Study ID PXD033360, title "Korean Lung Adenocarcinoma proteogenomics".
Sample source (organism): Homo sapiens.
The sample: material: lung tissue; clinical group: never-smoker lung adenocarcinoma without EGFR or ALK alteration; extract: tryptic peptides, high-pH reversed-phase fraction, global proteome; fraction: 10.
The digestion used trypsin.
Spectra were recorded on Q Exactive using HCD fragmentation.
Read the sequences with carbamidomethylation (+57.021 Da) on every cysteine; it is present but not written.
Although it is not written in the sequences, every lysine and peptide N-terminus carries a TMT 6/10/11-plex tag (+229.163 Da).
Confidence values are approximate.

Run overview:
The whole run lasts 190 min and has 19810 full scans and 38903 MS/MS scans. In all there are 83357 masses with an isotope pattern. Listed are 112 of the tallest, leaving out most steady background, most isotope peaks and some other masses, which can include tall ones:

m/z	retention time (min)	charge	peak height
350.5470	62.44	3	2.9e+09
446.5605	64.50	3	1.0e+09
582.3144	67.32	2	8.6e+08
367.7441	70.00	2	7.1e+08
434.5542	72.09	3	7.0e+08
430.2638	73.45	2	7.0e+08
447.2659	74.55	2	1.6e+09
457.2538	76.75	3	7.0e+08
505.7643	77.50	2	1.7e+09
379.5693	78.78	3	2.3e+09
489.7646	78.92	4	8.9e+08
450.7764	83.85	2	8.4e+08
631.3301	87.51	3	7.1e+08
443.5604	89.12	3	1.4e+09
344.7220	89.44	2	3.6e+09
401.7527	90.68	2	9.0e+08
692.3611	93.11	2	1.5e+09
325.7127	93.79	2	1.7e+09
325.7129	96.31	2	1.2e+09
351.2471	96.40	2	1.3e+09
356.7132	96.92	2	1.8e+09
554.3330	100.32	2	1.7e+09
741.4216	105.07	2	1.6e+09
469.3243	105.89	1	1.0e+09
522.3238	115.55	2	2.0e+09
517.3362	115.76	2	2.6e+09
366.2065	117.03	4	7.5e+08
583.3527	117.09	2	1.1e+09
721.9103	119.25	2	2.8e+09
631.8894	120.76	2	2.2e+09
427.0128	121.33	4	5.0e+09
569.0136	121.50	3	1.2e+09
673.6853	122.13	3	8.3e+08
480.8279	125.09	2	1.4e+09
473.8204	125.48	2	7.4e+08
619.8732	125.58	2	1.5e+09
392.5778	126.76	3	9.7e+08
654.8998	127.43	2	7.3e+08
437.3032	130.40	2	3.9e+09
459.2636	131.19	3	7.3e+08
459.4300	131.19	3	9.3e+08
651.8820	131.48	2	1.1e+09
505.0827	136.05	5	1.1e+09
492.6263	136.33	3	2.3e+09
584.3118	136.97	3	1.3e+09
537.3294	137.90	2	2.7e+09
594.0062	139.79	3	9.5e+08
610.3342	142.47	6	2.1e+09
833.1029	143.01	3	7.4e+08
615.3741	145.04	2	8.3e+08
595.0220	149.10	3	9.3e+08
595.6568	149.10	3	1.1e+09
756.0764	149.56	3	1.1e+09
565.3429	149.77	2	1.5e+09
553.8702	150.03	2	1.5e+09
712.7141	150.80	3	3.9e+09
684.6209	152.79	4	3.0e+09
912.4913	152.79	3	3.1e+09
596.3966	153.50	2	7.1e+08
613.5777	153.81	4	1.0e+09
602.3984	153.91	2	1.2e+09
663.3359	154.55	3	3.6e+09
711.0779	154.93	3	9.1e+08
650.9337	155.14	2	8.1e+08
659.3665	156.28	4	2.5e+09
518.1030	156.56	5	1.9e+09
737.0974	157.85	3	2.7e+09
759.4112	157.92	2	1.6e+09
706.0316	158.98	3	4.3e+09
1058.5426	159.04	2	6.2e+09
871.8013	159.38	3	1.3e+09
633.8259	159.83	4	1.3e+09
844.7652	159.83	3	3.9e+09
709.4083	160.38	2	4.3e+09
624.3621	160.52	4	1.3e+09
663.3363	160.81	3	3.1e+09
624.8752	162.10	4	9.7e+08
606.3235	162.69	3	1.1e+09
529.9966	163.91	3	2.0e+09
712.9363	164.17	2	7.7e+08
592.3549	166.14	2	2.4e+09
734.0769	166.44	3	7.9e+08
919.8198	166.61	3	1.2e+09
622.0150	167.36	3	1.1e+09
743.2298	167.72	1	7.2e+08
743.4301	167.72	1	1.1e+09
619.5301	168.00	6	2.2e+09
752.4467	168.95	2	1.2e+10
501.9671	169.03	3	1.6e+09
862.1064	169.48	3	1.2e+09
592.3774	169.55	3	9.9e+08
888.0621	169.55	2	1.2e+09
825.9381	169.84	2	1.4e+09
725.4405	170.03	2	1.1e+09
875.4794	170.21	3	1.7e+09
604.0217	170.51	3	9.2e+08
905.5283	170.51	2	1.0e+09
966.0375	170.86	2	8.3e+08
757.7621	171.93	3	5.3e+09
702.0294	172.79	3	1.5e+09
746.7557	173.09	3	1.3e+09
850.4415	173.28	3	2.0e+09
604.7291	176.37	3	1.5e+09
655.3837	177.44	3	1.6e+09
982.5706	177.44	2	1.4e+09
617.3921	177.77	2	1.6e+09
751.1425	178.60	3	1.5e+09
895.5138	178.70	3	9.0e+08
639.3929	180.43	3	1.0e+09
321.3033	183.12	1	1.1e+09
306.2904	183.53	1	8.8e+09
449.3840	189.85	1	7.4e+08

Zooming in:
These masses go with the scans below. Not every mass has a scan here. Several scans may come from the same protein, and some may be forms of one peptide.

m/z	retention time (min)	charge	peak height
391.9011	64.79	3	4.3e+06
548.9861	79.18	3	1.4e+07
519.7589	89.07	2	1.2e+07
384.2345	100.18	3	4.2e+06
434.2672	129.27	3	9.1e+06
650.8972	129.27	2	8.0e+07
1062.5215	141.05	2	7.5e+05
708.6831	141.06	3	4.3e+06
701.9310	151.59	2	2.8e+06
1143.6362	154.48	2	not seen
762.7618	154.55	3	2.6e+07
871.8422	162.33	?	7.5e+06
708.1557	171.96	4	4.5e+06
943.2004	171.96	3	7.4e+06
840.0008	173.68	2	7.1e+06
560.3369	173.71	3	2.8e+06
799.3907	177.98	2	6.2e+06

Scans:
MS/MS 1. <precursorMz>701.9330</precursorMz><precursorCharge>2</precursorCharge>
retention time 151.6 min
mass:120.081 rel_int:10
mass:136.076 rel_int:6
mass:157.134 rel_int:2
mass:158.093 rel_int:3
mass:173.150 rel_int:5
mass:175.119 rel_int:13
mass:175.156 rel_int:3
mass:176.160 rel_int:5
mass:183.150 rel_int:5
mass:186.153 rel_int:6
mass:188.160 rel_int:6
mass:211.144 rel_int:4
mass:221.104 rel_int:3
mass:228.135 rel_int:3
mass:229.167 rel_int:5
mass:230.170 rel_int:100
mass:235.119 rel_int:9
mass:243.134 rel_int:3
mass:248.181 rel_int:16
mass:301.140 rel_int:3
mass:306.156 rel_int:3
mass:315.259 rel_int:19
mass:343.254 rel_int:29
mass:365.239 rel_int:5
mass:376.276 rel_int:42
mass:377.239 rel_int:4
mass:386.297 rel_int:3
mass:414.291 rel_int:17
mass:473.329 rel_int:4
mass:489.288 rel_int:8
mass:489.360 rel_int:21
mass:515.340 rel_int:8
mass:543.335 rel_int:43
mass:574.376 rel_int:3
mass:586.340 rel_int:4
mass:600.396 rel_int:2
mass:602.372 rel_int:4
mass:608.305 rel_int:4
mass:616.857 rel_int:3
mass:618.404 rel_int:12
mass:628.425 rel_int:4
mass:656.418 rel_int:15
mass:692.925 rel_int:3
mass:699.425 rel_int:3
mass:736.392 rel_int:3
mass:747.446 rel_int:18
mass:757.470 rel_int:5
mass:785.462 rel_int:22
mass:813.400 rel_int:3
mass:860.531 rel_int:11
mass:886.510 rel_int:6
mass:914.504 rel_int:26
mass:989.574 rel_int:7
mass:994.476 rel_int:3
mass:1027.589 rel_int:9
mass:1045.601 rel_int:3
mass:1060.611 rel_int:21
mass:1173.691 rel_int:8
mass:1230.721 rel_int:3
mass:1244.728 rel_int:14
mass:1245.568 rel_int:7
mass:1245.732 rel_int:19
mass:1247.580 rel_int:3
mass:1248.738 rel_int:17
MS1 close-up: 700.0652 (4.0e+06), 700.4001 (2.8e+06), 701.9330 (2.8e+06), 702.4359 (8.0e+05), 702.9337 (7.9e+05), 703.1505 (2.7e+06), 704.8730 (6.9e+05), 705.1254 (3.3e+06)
Fragment annotation: {"230.170": "tag ion", "243.134": "int. EI", "315.259": "a1", "343.254": "b1", "376.276": "y1", "386.297": "a2", "414.291": "b2", "489.360": "y2", "515.340": "a3", "543.335": "b3", "600.396": "y3-H2O", "618.404": "y3", "628.425": "a4", "656.418": "b4", "692.925": "prec-H2O++", "747.446": "y4", "757.470": "a5", "785.462": "b5", "860.531": "y5", "886.510": "a6", "914.504": "b6", "989.574": "y6", "1027.589": "b7", "1060.611": "y7"}
Interpretation: LAEIEEIK 0.99
Protein: Early endosome antigen 1 (EEA1, Q15075)

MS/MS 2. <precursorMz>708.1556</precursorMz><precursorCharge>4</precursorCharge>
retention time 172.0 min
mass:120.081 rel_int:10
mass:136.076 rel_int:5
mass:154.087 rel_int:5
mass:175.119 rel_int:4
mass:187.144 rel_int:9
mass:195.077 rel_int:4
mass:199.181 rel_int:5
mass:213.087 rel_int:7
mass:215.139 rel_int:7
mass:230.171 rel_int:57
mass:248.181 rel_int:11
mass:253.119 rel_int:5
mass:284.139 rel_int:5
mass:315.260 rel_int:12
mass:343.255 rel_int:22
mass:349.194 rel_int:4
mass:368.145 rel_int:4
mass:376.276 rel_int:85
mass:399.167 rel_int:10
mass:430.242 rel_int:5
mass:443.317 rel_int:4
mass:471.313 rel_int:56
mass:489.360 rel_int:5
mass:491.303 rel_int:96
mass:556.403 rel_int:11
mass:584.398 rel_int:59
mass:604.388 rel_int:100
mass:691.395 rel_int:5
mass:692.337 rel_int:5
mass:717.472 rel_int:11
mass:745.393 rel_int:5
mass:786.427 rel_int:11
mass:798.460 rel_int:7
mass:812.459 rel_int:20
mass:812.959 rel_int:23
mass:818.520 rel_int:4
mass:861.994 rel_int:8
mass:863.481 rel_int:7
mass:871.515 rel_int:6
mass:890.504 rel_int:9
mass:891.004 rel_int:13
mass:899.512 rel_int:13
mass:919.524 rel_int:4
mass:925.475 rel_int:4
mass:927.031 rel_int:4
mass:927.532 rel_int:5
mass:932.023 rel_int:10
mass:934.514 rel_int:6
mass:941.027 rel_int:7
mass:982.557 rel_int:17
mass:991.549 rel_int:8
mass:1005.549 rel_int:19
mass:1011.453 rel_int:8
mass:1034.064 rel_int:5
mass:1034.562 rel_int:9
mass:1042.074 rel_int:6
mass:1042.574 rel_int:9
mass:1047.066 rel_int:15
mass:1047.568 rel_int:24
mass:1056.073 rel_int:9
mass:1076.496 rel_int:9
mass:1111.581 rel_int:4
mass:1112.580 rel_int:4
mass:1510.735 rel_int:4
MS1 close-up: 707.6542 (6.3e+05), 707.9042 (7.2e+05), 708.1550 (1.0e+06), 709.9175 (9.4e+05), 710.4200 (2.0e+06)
Fragment annotation: {"187.144": "int. TI-CO", "215.139": "int. TI", "230.171": "tag ion", "284.139": "int. PW", "315.260": "a1", "343.255": "b1", "376.276": "y1", "399.167": "int. PWD", "443.317": "a2", "471.313": "b2", "491.303": "y2", "556.403": "a3", "584.398": "b3", "604.388": "y3", "691.395": "b10++", "717.472": "y4", "812.459": "b12++", "812.959": "b12++ isotope", "818.520": "y5", "861.994": "b13++", "890.504": "b14++", "891.004": "b14++ isotope", "932.023": "b15-H2O++", "941.027": "b15++", "982.557": "b6", "1005.549": "b16++", "1047.066": "b17-H2O++", "1047.568": "b17-NH3++", "1056.073": "b17++"}
Interpretation: IQLPWDSVGRLEVGTETIIDK isolated at M+2 0.99
Protein: Hydroxymethylglutaryl-CoA synthase, mitochondrial (HMGCS2, P54868)

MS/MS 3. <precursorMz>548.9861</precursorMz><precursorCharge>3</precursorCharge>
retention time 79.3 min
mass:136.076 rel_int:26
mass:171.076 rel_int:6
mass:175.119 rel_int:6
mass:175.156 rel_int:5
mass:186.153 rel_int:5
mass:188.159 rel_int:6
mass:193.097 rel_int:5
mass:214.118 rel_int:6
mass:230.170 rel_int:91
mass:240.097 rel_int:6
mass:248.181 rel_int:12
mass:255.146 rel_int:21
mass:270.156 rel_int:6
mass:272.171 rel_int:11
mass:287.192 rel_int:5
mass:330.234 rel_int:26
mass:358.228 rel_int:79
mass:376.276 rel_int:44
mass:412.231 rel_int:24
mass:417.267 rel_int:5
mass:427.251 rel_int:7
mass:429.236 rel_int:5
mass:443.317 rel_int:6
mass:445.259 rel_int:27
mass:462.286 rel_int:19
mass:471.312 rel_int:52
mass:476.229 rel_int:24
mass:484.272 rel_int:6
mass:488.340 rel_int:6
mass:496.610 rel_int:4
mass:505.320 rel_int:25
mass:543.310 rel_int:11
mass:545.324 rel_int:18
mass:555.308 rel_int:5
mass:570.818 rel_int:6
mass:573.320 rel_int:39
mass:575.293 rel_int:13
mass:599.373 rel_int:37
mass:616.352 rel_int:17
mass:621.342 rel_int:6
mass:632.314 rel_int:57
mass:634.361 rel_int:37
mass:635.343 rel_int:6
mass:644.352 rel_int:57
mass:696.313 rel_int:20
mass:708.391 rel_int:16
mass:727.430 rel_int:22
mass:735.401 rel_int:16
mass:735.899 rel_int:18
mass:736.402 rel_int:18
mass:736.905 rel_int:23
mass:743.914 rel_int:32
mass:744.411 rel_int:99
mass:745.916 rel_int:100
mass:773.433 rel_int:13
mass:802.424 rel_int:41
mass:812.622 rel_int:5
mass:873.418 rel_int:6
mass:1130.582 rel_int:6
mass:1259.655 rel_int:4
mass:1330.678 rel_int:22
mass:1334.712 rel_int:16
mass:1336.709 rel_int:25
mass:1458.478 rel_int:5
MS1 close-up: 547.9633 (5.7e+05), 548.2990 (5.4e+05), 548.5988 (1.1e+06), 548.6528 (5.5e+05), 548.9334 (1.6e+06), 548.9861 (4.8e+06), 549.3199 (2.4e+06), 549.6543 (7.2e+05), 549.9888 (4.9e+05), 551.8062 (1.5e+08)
Fragment annotation: {"230.170": "tag ion", "330.234": "a1", "358.228": "b1", "376.276": "y1", "443.317": "a2", "471.312": "b2", "505.320": "y2", "543.310": "prec-NH3+++", "570.818": "b7++", "599.373": "b3", "616.352": "y3-H2O", "634.361": "y3", "635.343": "b8++", "727.430": "b4", "773.433": "y4-NH3"}
Interpretation: QLQQQREEK 0.99
Protein: Early endosome antigen 1 (EEA1, Q15075)

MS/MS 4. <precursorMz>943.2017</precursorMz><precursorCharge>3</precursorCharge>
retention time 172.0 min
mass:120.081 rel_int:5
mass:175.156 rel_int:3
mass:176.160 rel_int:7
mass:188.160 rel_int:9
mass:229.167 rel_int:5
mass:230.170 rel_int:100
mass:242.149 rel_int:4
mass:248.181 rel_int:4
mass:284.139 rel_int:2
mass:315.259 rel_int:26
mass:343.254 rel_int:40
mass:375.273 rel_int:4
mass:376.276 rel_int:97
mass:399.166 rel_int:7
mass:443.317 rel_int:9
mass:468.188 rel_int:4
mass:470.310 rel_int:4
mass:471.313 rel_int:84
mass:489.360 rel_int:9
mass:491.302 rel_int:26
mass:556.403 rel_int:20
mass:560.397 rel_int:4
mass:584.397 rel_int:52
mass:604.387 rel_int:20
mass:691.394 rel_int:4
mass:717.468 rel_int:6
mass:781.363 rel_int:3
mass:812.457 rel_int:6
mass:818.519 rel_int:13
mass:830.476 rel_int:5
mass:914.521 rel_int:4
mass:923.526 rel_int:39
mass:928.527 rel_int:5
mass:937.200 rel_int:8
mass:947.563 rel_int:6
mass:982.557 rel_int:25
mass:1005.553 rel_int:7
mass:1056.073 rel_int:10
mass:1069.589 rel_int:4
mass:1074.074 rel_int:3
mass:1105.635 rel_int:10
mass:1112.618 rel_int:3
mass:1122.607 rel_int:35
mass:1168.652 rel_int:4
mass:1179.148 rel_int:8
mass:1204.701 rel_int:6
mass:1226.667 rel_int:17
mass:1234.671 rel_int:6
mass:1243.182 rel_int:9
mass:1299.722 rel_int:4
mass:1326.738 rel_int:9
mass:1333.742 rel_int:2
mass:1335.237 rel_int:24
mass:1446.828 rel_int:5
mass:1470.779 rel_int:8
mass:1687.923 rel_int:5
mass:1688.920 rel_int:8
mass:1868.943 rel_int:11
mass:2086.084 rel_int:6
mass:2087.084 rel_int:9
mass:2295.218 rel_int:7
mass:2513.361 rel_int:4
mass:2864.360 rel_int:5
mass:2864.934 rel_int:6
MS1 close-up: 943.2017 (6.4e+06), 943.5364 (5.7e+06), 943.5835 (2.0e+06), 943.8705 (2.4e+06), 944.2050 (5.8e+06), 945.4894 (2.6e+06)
Fragment annotation: {"230.170": "tag ion", "242.149": "int. QL", "284.139": "int. PW", "315.259": "a1", "343.254": "b1", "376.276": "y1", "399.166": "int. PWD", "443.317": "a2", "471.313": "b2", "491.302": "y2", "556.403": "a3", "584.397": "b3", "604.387": "y3", "691.394": "b10++", "717.468": "y4", "812.457": "b12++", "818.519": "y5", "830.476": "y13++", "914.521": "y15-H2O++", "923.526": "y15++", "937.200": "prec-H2O+++", "947.563": "y6", "982.557": "b6", "1005.553": "b16++", "1056.073": "b17++", "1069.589": "b7", "1074.074": "y17++", "1105.635": "y8", "1112.618": "b18++", "1122.607": "y18++", "1168.652": "b8", "1179.148": "y19++", "1204.701": "y9", "1226.667": "b20++", "1234.671": "y20-NH3++", "1243.182": "y20++", "1333.742": "y10", "1446.828": "y11"}
Interpretation: IQLPWDSVGRLEVGTETIIDK 0.99
Protein: Hydroxymethylglutaryl-CoA synthase, mitochondrial (HMGCS2, P54868)

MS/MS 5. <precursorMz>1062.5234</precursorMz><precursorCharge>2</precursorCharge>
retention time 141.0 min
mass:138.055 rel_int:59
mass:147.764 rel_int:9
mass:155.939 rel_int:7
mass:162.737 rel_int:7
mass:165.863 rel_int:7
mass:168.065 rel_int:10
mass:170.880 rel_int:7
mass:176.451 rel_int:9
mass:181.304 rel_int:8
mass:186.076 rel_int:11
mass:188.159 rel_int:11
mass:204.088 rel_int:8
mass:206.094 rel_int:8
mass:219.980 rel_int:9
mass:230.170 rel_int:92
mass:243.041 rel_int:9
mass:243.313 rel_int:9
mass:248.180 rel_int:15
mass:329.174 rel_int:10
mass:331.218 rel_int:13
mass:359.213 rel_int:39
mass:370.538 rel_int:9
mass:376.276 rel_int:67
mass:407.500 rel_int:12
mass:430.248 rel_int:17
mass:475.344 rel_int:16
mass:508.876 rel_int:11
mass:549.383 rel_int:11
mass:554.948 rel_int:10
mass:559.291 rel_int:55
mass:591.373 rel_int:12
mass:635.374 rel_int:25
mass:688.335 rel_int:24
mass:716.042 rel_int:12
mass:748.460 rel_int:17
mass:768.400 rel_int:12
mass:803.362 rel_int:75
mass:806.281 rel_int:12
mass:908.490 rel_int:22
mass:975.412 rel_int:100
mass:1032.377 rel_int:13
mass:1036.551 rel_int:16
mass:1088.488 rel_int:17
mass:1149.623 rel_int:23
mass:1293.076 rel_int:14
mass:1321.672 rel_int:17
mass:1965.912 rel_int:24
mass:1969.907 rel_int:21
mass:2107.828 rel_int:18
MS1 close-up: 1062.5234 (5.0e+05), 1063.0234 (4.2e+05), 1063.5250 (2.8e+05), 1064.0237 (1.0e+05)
Fragment annotation: {"230.170": "tag ion", "331.218": "a1", "359.213": "b1", "376.276": "y1", "430.248": "b2", "475.344": "y2", "559.291": "b3", "635.374": "y3", "688.335": "b4", "748.460": "y4", "803.362": "b5", "908.490": "y5", "975.412": "b7", "1036.551": "y6", "1088.488": "b8", "1149.623": "y7", "1321.672": "y9"}
Interpretation: EAEEDGDLQCLCVK 0.99
Protein: Platelet factor 4 variant (PF4V1, P10720) (or a close relative)

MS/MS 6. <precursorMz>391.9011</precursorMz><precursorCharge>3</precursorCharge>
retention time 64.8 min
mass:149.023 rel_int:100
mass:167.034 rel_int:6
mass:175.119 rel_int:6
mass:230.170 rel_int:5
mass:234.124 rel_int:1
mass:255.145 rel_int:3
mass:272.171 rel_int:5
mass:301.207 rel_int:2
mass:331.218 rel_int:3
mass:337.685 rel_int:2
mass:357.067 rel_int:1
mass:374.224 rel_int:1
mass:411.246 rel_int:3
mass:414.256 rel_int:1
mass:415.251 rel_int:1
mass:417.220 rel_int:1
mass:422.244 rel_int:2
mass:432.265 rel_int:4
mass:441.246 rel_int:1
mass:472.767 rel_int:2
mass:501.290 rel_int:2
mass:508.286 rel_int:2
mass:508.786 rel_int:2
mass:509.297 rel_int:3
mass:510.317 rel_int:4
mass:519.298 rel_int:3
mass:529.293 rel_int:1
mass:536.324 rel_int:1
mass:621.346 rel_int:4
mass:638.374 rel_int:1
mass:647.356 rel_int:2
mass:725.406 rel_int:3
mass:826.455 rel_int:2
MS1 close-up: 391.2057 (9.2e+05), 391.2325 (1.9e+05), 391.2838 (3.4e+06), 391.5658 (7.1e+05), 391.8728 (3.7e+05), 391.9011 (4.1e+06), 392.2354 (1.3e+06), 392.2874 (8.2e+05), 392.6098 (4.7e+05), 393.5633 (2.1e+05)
Fragment annotation: {"175.119": "y1", "230.170": "tag ion", "255.145": "y2-NH3", "272.171": "y2", "331.218": "b1", "411.246": "y3-NH3", "414.256": "b2-H2O", "422.244": "y7++", "432.265": "b2", "501.290": "b3-H2O", "510.317": "y4-NH3", "519.298": "b3", "638.374": "y5-NH3", "647.356": "b4", "725.406": "y6-NH3", "826.455": "y7-NH3"}
Interpretation: TTSQVRPR 0.99
Protein: Platelet factor 4 variant (PF4V1, P10720) (or a close relative)

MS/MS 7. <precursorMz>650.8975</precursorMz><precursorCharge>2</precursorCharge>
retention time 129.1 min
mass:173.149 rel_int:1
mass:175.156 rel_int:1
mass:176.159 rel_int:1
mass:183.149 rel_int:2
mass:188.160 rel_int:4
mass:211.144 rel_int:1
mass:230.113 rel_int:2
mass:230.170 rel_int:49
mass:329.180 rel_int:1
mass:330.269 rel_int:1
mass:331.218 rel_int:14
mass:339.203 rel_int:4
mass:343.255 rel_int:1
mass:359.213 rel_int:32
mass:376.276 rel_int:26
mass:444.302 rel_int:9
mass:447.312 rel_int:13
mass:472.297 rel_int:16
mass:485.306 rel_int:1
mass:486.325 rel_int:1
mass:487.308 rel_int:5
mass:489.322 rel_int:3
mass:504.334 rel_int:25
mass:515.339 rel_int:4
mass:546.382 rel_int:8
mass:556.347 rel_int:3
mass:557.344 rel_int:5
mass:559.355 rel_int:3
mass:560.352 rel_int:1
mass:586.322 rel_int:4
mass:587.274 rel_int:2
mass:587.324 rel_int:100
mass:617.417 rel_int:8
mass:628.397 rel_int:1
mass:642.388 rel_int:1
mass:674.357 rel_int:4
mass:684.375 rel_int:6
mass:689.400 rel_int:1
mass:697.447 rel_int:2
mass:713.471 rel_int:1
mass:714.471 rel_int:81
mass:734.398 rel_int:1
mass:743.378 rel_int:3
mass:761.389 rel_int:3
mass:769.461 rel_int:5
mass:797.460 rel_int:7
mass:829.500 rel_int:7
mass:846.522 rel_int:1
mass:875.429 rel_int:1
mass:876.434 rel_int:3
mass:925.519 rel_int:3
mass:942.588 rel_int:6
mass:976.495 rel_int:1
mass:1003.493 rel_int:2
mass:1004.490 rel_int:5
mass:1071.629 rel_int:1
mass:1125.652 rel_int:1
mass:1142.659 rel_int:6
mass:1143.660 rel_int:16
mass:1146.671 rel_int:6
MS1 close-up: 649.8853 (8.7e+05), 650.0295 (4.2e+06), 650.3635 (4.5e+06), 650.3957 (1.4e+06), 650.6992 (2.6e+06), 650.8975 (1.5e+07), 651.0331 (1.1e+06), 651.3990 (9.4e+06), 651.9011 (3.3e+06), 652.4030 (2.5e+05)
Fragment annotation: {"183.149": "int. PI-CO", "211.144": "int. PI", "230.170": "tag ion", "331.218": "a1", "339.203": "int. PIQ", "359.213": "b1", "376.276": "y1", "444.302": "a2", "472.297": "b2", "486.325": "y2-H2O", "487.308": "y2-NH3", "504.334": "y2", "587.324": "b3", "617.417": "y3", "642.388": "prec-NH3++", "684.375": "b4", "697.447": "y4-NH3", "714.471": "y4", "769.461": "a5", "797.460": "b5", "829.500": "y5", "925.519": "b6", "942.588": "y6"}
Interpretation: ELDPIQK 0.99
Protein: ATP synthase peripheral stalk subunit F6, mitochondrial (ATP5PF, P18859)
Likely interfering peptide: LEDSSNQVTQAVAK, 3+, precursor 650.03. Ions: y2 447.312, y3 546.382, b4 674.357, b5 761.389, y6 846.522, b6 875.429, b7 1003.493

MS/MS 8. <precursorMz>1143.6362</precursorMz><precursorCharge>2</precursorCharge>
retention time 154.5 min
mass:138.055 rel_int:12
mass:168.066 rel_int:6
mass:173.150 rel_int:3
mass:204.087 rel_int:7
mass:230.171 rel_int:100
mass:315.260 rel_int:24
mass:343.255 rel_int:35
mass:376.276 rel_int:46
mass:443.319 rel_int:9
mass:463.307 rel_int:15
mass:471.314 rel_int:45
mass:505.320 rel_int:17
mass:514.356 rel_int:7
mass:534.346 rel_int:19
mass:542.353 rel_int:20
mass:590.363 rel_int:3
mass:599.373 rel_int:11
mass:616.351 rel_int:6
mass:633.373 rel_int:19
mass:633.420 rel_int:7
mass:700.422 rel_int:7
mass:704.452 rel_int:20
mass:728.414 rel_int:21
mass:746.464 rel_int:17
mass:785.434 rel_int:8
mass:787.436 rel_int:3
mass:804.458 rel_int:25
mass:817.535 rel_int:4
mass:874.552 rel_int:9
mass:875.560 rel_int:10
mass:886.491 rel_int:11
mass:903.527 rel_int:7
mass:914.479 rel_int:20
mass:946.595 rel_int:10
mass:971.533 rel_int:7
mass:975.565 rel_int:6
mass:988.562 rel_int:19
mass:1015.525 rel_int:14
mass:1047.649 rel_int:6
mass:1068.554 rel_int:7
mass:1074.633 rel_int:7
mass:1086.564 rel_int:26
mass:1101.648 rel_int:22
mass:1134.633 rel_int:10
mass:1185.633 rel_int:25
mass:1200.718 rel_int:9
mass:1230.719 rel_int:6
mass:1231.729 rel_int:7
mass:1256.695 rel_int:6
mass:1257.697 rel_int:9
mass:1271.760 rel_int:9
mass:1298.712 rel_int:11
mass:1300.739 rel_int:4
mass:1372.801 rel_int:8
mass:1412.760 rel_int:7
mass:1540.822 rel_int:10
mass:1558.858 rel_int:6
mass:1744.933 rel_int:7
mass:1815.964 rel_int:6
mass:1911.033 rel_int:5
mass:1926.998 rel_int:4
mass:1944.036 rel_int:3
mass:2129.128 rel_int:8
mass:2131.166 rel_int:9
Fragment annotation: {"230.171": "tag ion", "315.260": "a1", "343.255": "b1", "376.276": "y1", "443.319": "a2", "471.314": "b2", "505.320": "y2", "514.356": "a3", "542.353": "b3", "599.373": "b4", "616.351": "y3-NH3", "633.373": "y3", "700.422": "a5", "728.414": "b5", "746.464": "y4", "785.434": "b6", "914.479": "b7", "971.533": "y6-NH3", "988.562": "y6", "1015.525": "b8", "1068.554": "b9-H2O", "1086.564": "b9", "1101.648": "y7", "1134.633": "prec-H2O++", "1185.633": "b10", "1200.718": "y8", "1271.760": "y9", "1298.712": "b11", "1372.801": "y10", "1412.760": "b12", "1540.822": "b13", "1558.858": "y12", "1744.933": "y14", "1815.964": "y15", "1926.998": "y16-NH3", "1944.036": "y16"}
Interpretation: IQAGEGETAVLNQLQEK 0.99
Protein: Early endosome antigen 1 (EEA1, Q15075)

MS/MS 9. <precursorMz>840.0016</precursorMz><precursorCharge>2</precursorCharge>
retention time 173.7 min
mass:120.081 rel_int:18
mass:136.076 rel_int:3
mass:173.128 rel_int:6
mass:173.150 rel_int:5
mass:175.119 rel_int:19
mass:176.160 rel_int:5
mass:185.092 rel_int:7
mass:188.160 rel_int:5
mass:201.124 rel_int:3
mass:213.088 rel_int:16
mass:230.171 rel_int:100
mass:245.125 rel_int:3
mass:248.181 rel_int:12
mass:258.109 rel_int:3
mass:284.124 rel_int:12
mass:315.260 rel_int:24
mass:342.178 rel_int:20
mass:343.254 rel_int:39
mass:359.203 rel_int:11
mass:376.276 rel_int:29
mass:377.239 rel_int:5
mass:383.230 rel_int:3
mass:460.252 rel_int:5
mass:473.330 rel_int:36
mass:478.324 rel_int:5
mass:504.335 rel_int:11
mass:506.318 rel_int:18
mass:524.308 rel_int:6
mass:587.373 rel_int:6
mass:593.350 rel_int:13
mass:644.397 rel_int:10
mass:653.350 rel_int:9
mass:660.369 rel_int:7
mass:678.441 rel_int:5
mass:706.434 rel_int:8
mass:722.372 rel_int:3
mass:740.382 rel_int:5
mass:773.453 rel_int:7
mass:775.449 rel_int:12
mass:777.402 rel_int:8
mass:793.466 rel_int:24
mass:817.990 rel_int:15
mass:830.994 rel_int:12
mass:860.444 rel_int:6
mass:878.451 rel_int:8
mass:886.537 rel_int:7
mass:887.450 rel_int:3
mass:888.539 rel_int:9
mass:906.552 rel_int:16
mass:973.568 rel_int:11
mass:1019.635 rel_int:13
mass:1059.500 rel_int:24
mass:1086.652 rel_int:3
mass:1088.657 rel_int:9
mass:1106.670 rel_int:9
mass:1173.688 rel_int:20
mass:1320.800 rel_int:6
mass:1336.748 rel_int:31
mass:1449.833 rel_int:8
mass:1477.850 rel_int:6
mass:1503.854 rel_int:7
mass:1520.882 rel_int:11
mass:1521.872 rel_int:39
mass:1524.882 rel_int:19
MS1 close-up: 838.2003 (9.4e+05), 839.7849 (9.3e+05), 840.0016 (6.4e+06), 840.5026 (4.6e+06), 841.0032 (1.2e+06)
Fragment annotation: {"136.076": "Imm-Y", "173.128": "int. SL-CO", "175.119": "y1", "185.092": "int. PS", "201.124": "int. SL", "230.171": "tag ion", "245.125": "y2-NH3", "315.260": "a1", "342.178": "y3-NH3", "343.254": "b1", "359.203": "y3", "460.252": "y4", "478.324": "a2", "506.318": "b2", "593.350": "b3", "660.369": "y6", "678.441": "a4", "706.434": "b4", "773.453": "y7", "775.449": "b5-H2O", "793.466": "b5", "830.994": "prec-H2O++", "886.537": "y8", "888.539": "b6-H2O", "906.552": "b6", "973.568": "y9", "1019.635": "b7", "1086.652": "y10", "1088.657": "b8-H2O", "1106.670": "b8", "1173.688": "y11", "1320.800": "b10", "1336.748": "y12"}
Interpretation: LYSLSLLSLTPSR 0.99
Protein: Protein KHNYN (KHNYN, O15037)

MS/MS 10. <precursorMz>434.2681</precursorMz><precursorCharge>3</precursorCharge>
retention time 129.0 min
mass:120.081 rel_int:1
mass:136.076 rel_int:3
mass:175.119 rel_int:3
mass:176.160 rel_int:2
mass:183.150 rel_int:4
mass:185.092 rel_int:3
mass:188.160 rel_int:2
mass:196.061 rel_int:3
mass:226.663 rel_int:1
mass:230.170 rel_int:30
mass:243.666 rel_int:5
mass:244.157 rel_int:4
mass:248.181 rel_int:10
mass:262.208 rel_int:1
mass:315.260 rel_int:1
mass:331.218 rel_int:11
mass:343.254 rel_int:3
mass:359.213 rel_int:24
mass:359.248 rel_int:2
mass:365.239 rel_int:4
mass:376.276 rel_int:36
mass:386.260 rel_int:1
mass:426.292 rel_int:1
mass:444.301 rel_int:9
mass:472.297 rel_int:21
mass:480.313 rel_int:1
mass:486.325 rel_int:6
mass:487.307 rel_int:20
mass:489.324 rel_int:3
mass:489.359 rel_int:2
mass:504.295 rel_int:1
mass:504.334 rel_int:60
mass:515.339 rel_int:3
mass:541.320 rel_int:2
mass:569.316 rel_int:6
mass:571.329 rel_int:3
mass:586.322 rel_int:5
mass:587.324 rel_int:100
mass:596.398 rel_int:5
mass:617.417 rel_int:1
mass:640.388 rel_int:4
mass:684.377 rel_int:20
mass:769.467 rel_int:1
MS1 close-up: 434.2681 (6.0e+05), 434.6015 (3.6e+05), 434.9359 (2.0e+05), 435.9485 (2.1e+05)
Same neutral mass as scan 7, in a different charge state and at about the same time. Recurring here: that scan's b1, b2, b3, b4, y1, y2 and y3.
Fragment annotation: {"230.170": "tag ion", "244.157": "y2-NH3++", "331.218": "a1", "359.213": "b1", "359.248": "y1-NH3", "376.276": "y1", "444.301": "a2", "472.297": "b2", "486.325": "y2-H2O", "487.307": "y2-NH3", "504.334": "y2", "569.316": "b3-H2O", "587.324": "b3", "617.417": "y3", "684.377": "b4"}
Interpretation: ELDPIQK 0.99
Protein: ATP synthase peripheral stalk subunit F6, mitochondrial (ATP5PF, P18859)

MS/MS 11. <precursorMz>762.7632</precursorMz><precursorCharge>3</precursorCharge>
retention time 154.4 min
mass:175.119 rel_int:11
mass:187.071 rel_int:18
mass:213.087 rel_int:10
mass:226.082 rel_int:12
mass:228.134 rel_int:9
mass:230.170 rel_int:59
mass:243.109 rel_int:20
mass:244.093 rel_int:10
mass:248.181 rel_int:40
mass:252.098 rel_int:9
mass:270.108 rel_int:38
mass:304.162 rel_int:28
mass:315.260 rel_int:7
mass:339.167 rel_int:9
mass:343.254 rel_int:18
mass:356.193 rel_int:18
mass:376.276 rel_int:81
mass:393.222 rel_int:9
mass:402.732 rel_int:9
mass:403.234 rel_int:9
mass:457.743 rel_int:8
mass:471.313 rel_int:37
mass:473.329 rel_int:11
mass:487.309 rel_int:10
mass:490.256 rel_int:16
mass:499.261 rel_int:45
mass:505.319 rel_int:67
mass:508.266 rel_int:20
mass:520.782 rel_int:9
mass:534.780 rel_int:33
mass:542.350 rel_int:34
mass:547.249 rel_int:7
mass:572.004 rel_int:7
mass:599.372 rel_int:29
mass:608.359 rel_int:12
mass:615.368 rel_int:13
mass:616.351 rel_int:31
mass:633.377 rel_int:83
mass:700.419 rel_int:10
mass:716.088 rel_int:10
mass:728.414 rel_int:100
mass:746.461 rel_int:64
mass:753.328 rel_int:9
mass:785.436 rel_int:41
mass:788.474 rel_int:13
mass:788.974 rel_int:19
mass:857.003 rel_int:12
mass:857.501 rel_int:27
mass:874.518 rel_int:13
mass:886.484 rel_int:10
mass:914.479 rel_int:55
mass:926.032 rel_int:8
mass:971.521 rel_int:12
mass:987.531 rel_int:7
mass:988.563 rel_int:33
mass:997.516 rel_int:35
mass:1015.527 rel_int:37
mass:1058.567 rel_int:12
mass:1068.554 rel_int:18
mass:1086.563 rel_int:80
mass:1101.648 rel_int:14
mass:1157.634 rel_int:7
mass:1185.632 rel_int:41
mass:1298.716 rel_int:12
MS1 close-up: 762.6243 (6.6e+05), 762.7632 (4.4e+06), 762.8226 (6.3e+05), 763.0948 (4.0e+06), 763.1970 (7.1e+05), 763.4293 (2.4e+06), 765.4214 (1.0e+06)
The same neutral mass as scan 8, at another charge and at about the same time. The peaks in common include scan 8's b10, b11, y1, y2, y3, y4, y6 and y7.
Fragment annotation: {"187.071": "int. GE", "226.082": "int. GEG-H2O", "228.134": "int. LN", "230.170": "tag ion", "243.109": "int. NQ", "244.093": "int. GEG", "315.260": "a1", "343.254": "b1", "356.193": "int. LNQ", "376.276": "y1", "471.313": "b2", "487.309": "y2-H2O", "505.319": "y2", "542.350": "b3", "599.372": "b4", "615.368": "y3-H2O", "616.351": "y3-NH3", "633.377": "y3", "700.419": "a5", "728.414": "b5", "746.461": "y4", "785.436": "b6", "857.501": "y5-NH3", "874.518": "y5", "886.484": "a7", "914.479": "b7", "987.531": "a8", "988.563": "y6", "997.516": "b8-H2O", "1015.527": "b8", "1058.567": "a9", "1068.554": "b9-H2O", "1086.563": "b9", "1101.648": "y7", "1157.634": "a10", "1185.632": "b10", "1298.716": "b11"}
Interpretation: IQAGEGETAVLNQLQEK 0.99
Protein: Early endosome antigen 1 (EEA1, Q15075)

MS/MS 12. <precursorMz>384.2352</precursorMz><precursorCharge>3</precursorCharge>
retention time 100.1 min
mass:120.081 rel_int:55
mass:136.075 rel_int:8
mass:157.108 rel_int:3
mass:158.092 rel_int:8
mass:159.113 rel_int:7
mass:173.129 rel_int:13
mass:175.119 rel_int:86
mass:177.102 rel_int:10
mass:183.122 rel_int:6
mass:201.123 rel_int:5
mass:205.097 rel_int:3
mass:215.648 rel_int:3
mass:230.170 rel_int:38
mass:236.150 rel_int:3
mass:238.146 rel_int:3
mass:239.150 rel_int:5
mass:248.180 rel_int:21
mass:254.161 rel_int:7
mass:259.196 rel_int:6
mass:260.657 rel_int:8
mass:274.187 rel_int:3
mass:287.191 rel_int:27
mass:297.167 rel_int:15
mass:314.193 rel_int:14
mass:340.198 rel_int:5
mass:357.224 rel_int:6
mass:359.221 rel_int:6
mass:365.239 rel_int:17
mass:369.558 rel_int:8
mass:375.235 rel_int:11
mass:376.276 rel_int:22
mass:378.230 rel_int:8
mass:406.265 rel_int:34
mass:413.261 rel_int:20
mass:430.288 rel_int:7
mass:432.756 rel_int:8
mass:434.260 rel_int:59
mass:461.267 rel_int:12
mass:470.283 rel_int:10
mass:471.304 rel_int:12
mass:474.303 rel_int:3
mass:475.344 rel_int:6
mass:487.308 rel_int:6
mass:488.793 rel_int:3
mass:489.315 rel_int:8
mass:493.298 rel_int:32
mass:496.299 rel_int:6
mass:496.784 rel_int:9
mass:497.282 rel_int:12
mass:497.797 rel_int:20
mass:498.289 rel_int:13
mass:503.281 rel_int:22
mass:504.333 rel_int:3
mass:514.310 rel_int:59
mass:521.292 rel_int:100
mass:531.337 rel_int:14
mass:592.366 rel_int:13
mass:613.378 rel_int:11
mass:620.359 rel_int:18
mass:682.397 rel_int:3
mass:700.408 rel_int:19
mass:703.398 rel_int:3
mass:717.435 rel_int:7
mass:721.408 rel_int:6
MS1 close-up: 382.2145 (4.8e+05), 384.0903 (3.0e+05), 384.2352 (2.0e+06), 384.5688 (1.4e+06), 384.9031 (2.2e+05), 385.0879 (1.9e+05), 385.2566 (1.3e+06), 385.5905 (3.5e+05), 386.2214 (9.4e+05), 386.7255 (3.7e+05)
Fragment annotation: {"120.081": "Imm-F", "157.108": "y1-H2O", "158.092": "y1-NH3", "173.129": "int. VT-CO", "175.119": "y1", "201.123": "int. VT", "215.648": "y3++", "230.170": "tag ion", "259.196": "a1", "287.191": "b1", "314.193": "y2-NH3", "357.224": "int. TVR", "359.221": "y6++", "378.230": "prec-H2O+++", "406.265": "a2", "413.261": "y3-NH3", "430.288": "y3", "432.756": "y7++", "434.260": "b2", "488.793": "b7++", "493.298": "a3", "503.281": "b3-H2O", "514.310": "y4-NH3", "521.292": "b3", "531.337": "y4", "592.366": "a4", "613.378": "y5-NH3", "620.359": "b4", "700.408": "y6-NH3", "703.398": "b5-H2O", "717.435": "y6", "721.408": "b5"}
Interpretation: GFSVTVRR 0.99
Protein: Early endosome antigen 1 (EEA1, Q15075)

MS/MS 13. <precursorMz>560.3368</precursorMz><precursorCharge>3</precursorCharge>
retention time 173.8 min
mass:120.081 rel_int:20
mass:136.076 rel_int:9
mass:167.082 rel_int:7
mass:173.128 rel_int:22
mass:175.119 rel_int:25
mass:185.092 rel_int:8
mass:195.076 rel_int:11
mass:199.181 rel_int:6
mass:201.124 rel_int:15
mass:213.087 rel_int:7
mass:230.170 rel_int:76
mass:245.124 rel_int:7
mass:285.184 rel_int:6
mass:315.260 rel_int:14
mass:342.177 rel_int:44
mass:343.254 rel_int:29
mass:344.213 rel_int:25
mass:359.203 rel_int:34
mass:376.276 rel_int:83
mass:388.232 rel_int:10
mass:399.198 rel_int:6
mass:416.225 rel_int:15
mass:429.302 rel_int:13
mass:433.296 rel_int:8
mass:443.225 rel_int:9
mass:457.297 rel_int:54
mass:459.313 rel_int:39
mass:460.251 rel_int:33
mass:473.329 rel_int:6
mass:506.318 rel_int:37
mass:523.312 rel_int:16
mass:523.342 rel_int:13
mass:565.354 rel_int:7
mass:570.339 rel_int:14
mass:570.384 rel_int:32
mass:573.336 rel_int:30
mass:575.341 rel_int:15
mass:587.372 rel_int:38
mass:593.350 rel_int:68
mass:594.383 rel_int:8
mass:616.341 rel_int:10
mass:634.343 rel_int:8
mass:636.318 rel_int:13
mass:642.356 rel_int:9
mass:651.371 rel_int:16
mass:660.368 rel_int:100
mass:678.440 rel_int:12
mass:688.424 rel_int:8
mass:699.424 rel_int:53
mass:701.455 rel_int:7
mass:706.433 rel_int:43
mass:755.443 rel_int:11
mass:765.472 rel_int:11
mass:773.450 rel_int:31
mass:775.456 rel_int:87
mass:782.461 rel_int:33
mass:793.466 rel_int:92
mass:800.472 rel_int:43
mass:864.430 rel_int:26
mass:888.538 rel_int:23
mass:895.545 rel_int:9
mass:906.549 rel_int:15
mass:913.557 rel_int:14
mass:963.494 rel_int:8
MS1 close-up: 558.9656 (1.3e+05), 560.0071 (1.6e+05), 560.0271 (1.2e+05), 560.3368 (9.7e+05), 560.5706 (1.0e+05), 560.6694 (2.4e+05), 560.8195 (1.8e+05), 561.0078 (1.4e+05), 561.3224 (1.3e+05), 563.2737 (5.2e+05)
Same neutral mass as scan 9, in a different charge state and at about the same time. Recurring here: scan 9's b4, b5, b6, y1, y3, y4, y6 and y7.
Fragment annotation: {"136.076": "Imm-Y", "167.082": "int. PS-H2O", "173.128": "int. SL-CO", "175.119": "y1", "185.092": "int. PS", "201.124": "int. SL", "230.170": "tag ion", "245.124": "y2-NH3", "315.260": "a1", "342.177": "y3-NH3", "343.254": "b1", "359.203": "y3", "443.225": "y4-NH3", "460.251": "y4", "506.318": "b2", "565.354": "a3", "573.336": "y5", "575.341": "b3-H2O", "593.350": "b3", "642.356": "y6-H2O", "660.368": "y6", "678.440": "a4", "688.424": "b4-H2O", "706.433": "b4", "755.443": "y7-H2O", "765.472": "a5", "773.450": "y7", "775.456": "b5-H2O", "793.466": "b5", "888.538": "b6-H2O", "906.549": "b6"}
Interpretation: LYSLSLLSLTPSR 0.99
Protein: Protein KHNYN (KHNYN, O15037)

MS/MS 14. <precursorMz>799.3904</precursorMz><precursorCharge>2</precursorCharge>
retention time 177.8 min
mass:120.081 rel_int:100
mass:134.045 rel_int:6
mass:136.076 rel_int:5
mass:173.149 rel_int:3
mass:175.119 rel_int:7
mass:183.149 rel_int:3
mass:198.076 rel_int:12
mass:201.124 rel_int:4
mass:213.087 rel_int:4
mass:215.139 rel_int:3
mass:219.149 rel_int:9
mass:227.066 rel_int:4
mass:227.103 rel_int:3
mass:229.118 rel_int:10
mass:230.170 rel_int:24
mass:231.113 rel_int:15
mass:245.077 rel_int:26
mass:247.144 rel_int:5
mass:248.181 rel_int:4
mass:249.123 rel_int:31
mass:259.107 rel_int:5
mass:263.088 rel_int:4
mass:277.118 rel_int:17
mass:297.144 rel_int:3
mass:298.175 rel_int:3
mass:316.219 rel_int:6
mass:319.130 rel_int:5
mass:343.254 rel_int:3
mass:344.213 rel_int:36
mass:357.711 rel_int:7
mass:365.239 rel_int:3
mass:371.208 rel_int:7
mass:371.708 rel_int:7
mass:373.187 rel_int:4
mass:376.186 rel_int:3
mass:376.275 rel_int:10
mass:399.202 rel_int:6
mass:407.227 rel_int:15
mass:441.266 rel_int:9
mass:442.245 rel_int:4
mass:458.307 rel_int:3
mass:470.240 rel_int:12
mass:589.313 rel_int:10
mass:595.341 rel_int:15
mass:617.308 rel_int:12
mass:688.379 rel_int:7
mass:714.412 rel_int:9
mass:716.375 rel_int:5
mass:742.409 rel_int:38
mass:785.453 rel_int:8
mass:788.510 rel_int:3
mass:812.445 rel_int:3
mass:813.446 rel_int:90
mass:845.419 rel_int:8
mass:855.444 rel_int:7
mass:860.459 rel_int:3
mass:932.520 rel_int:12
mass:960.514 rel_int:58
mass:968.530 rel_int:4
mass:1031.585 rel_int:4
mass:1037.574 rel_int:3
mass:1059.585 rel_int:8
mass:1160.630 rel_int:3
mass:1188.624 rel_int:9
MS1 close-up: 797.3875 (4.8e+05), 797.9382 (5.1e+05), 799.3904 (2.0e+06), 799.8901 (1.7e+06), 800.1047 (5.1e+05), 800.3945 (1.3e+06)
Fragment annotation: {"120.081": "Imm-F", "134.045": "y1", "201.124": "int. VE-CO", "219.149": "int. FV-CO", "229.118": "int. VE", "230.170": "tag ion", "245.077": "y2-H2O", "247.144": "int. FV", "249.123": "int. EF-CO", "259.107": "int. EF-H2O", "263.088": "y2", "277.118": "int. EF", "316.219": "a1", "344.213": "b1", "373.187": "int. PGFA", "376.186": "int. FVE", "399.202": "int. PPGF", "441.266": "b2", "470.240": "int. PPGFA", "595.341": "b4", "617.308": "int. PPGFAF", "714.412": "a5", "742.409": "b5", "785.453": "a6", "813.446": "b6", "932.520": "a7", "960.514": "b7", "1031.585": "a8", "1059.585": "b8", "1160.630": "a9", "1188.624": "b9"}
Interpretation: NPPGFAFVEFED 0.99
Protein: Serine/arginine-rich splicing factor 7 (SRSF7, Q16629) (or a close relative)

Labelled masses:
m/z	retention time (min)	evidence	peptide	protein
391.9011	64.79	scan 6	TTSQVRPR	PF4V1 (or a close relative)
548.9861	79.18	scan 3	QLQQQREEK	EEA1
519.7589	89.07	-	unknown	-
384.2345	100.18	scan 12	GFSVTVRR	EEA1
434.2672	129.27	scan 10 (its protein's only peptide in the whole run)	ELDPIQK	ATP5PF (rests on one peptide)
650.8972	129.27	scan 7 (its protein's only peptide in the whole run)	ELDPIQK	ATP5PF (rests on one peptide)
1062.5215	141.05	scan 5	EAEEDGDLQCLCVK	PF4V1 (or a close relative)
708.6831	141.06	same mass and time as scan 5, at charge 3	EAEEDGDLQCLCVK	PF4V1 (or a close relative)
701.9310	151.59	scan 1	LAEIEEIK	EEA1
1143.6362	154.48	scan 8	IQAGEGETAVLNQLQEK	EEA1
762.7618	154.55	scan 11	IQAGEGETAVLNQLQEK	EEA1
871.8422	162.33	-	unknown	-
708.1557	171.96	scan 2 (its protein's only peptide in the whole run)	IQLPWDSVGRLEVGTETIIDK isolated at M+2	HMGCS2 (rests on one peptide)
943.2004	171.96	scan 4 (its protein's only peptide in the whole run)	IQLPWDSVGRLEVGTETIIDK	HMGCS2 (rests on one peptide)
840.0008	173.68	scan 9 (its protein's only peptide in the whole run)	LYSLSLLSLTPSR	KHNYN (rests on one peptide)
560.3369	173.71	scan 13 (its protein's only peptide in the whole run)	LYSLSLLSLTPSR	KHNYN (rests on one peptide)
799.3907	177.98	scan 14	NPPGFAFVEFED	SRSF7 (or a close relative)

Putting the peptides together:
- Scans 1, 3, 8, 11 and 12: 4 peptides of Early endosome antigen 1 (EEA1, Q15075). These scans cover residues 397-405, 553-569, 1126-1133 and 1364-1371 of its 1411 residues.
- Scans 5 and 6: 2 peptides of Platelet factor 4 variant (PF4V1, P10720). These scans cover residues 35-56 of its 104 residues. Each could also come from a close relative.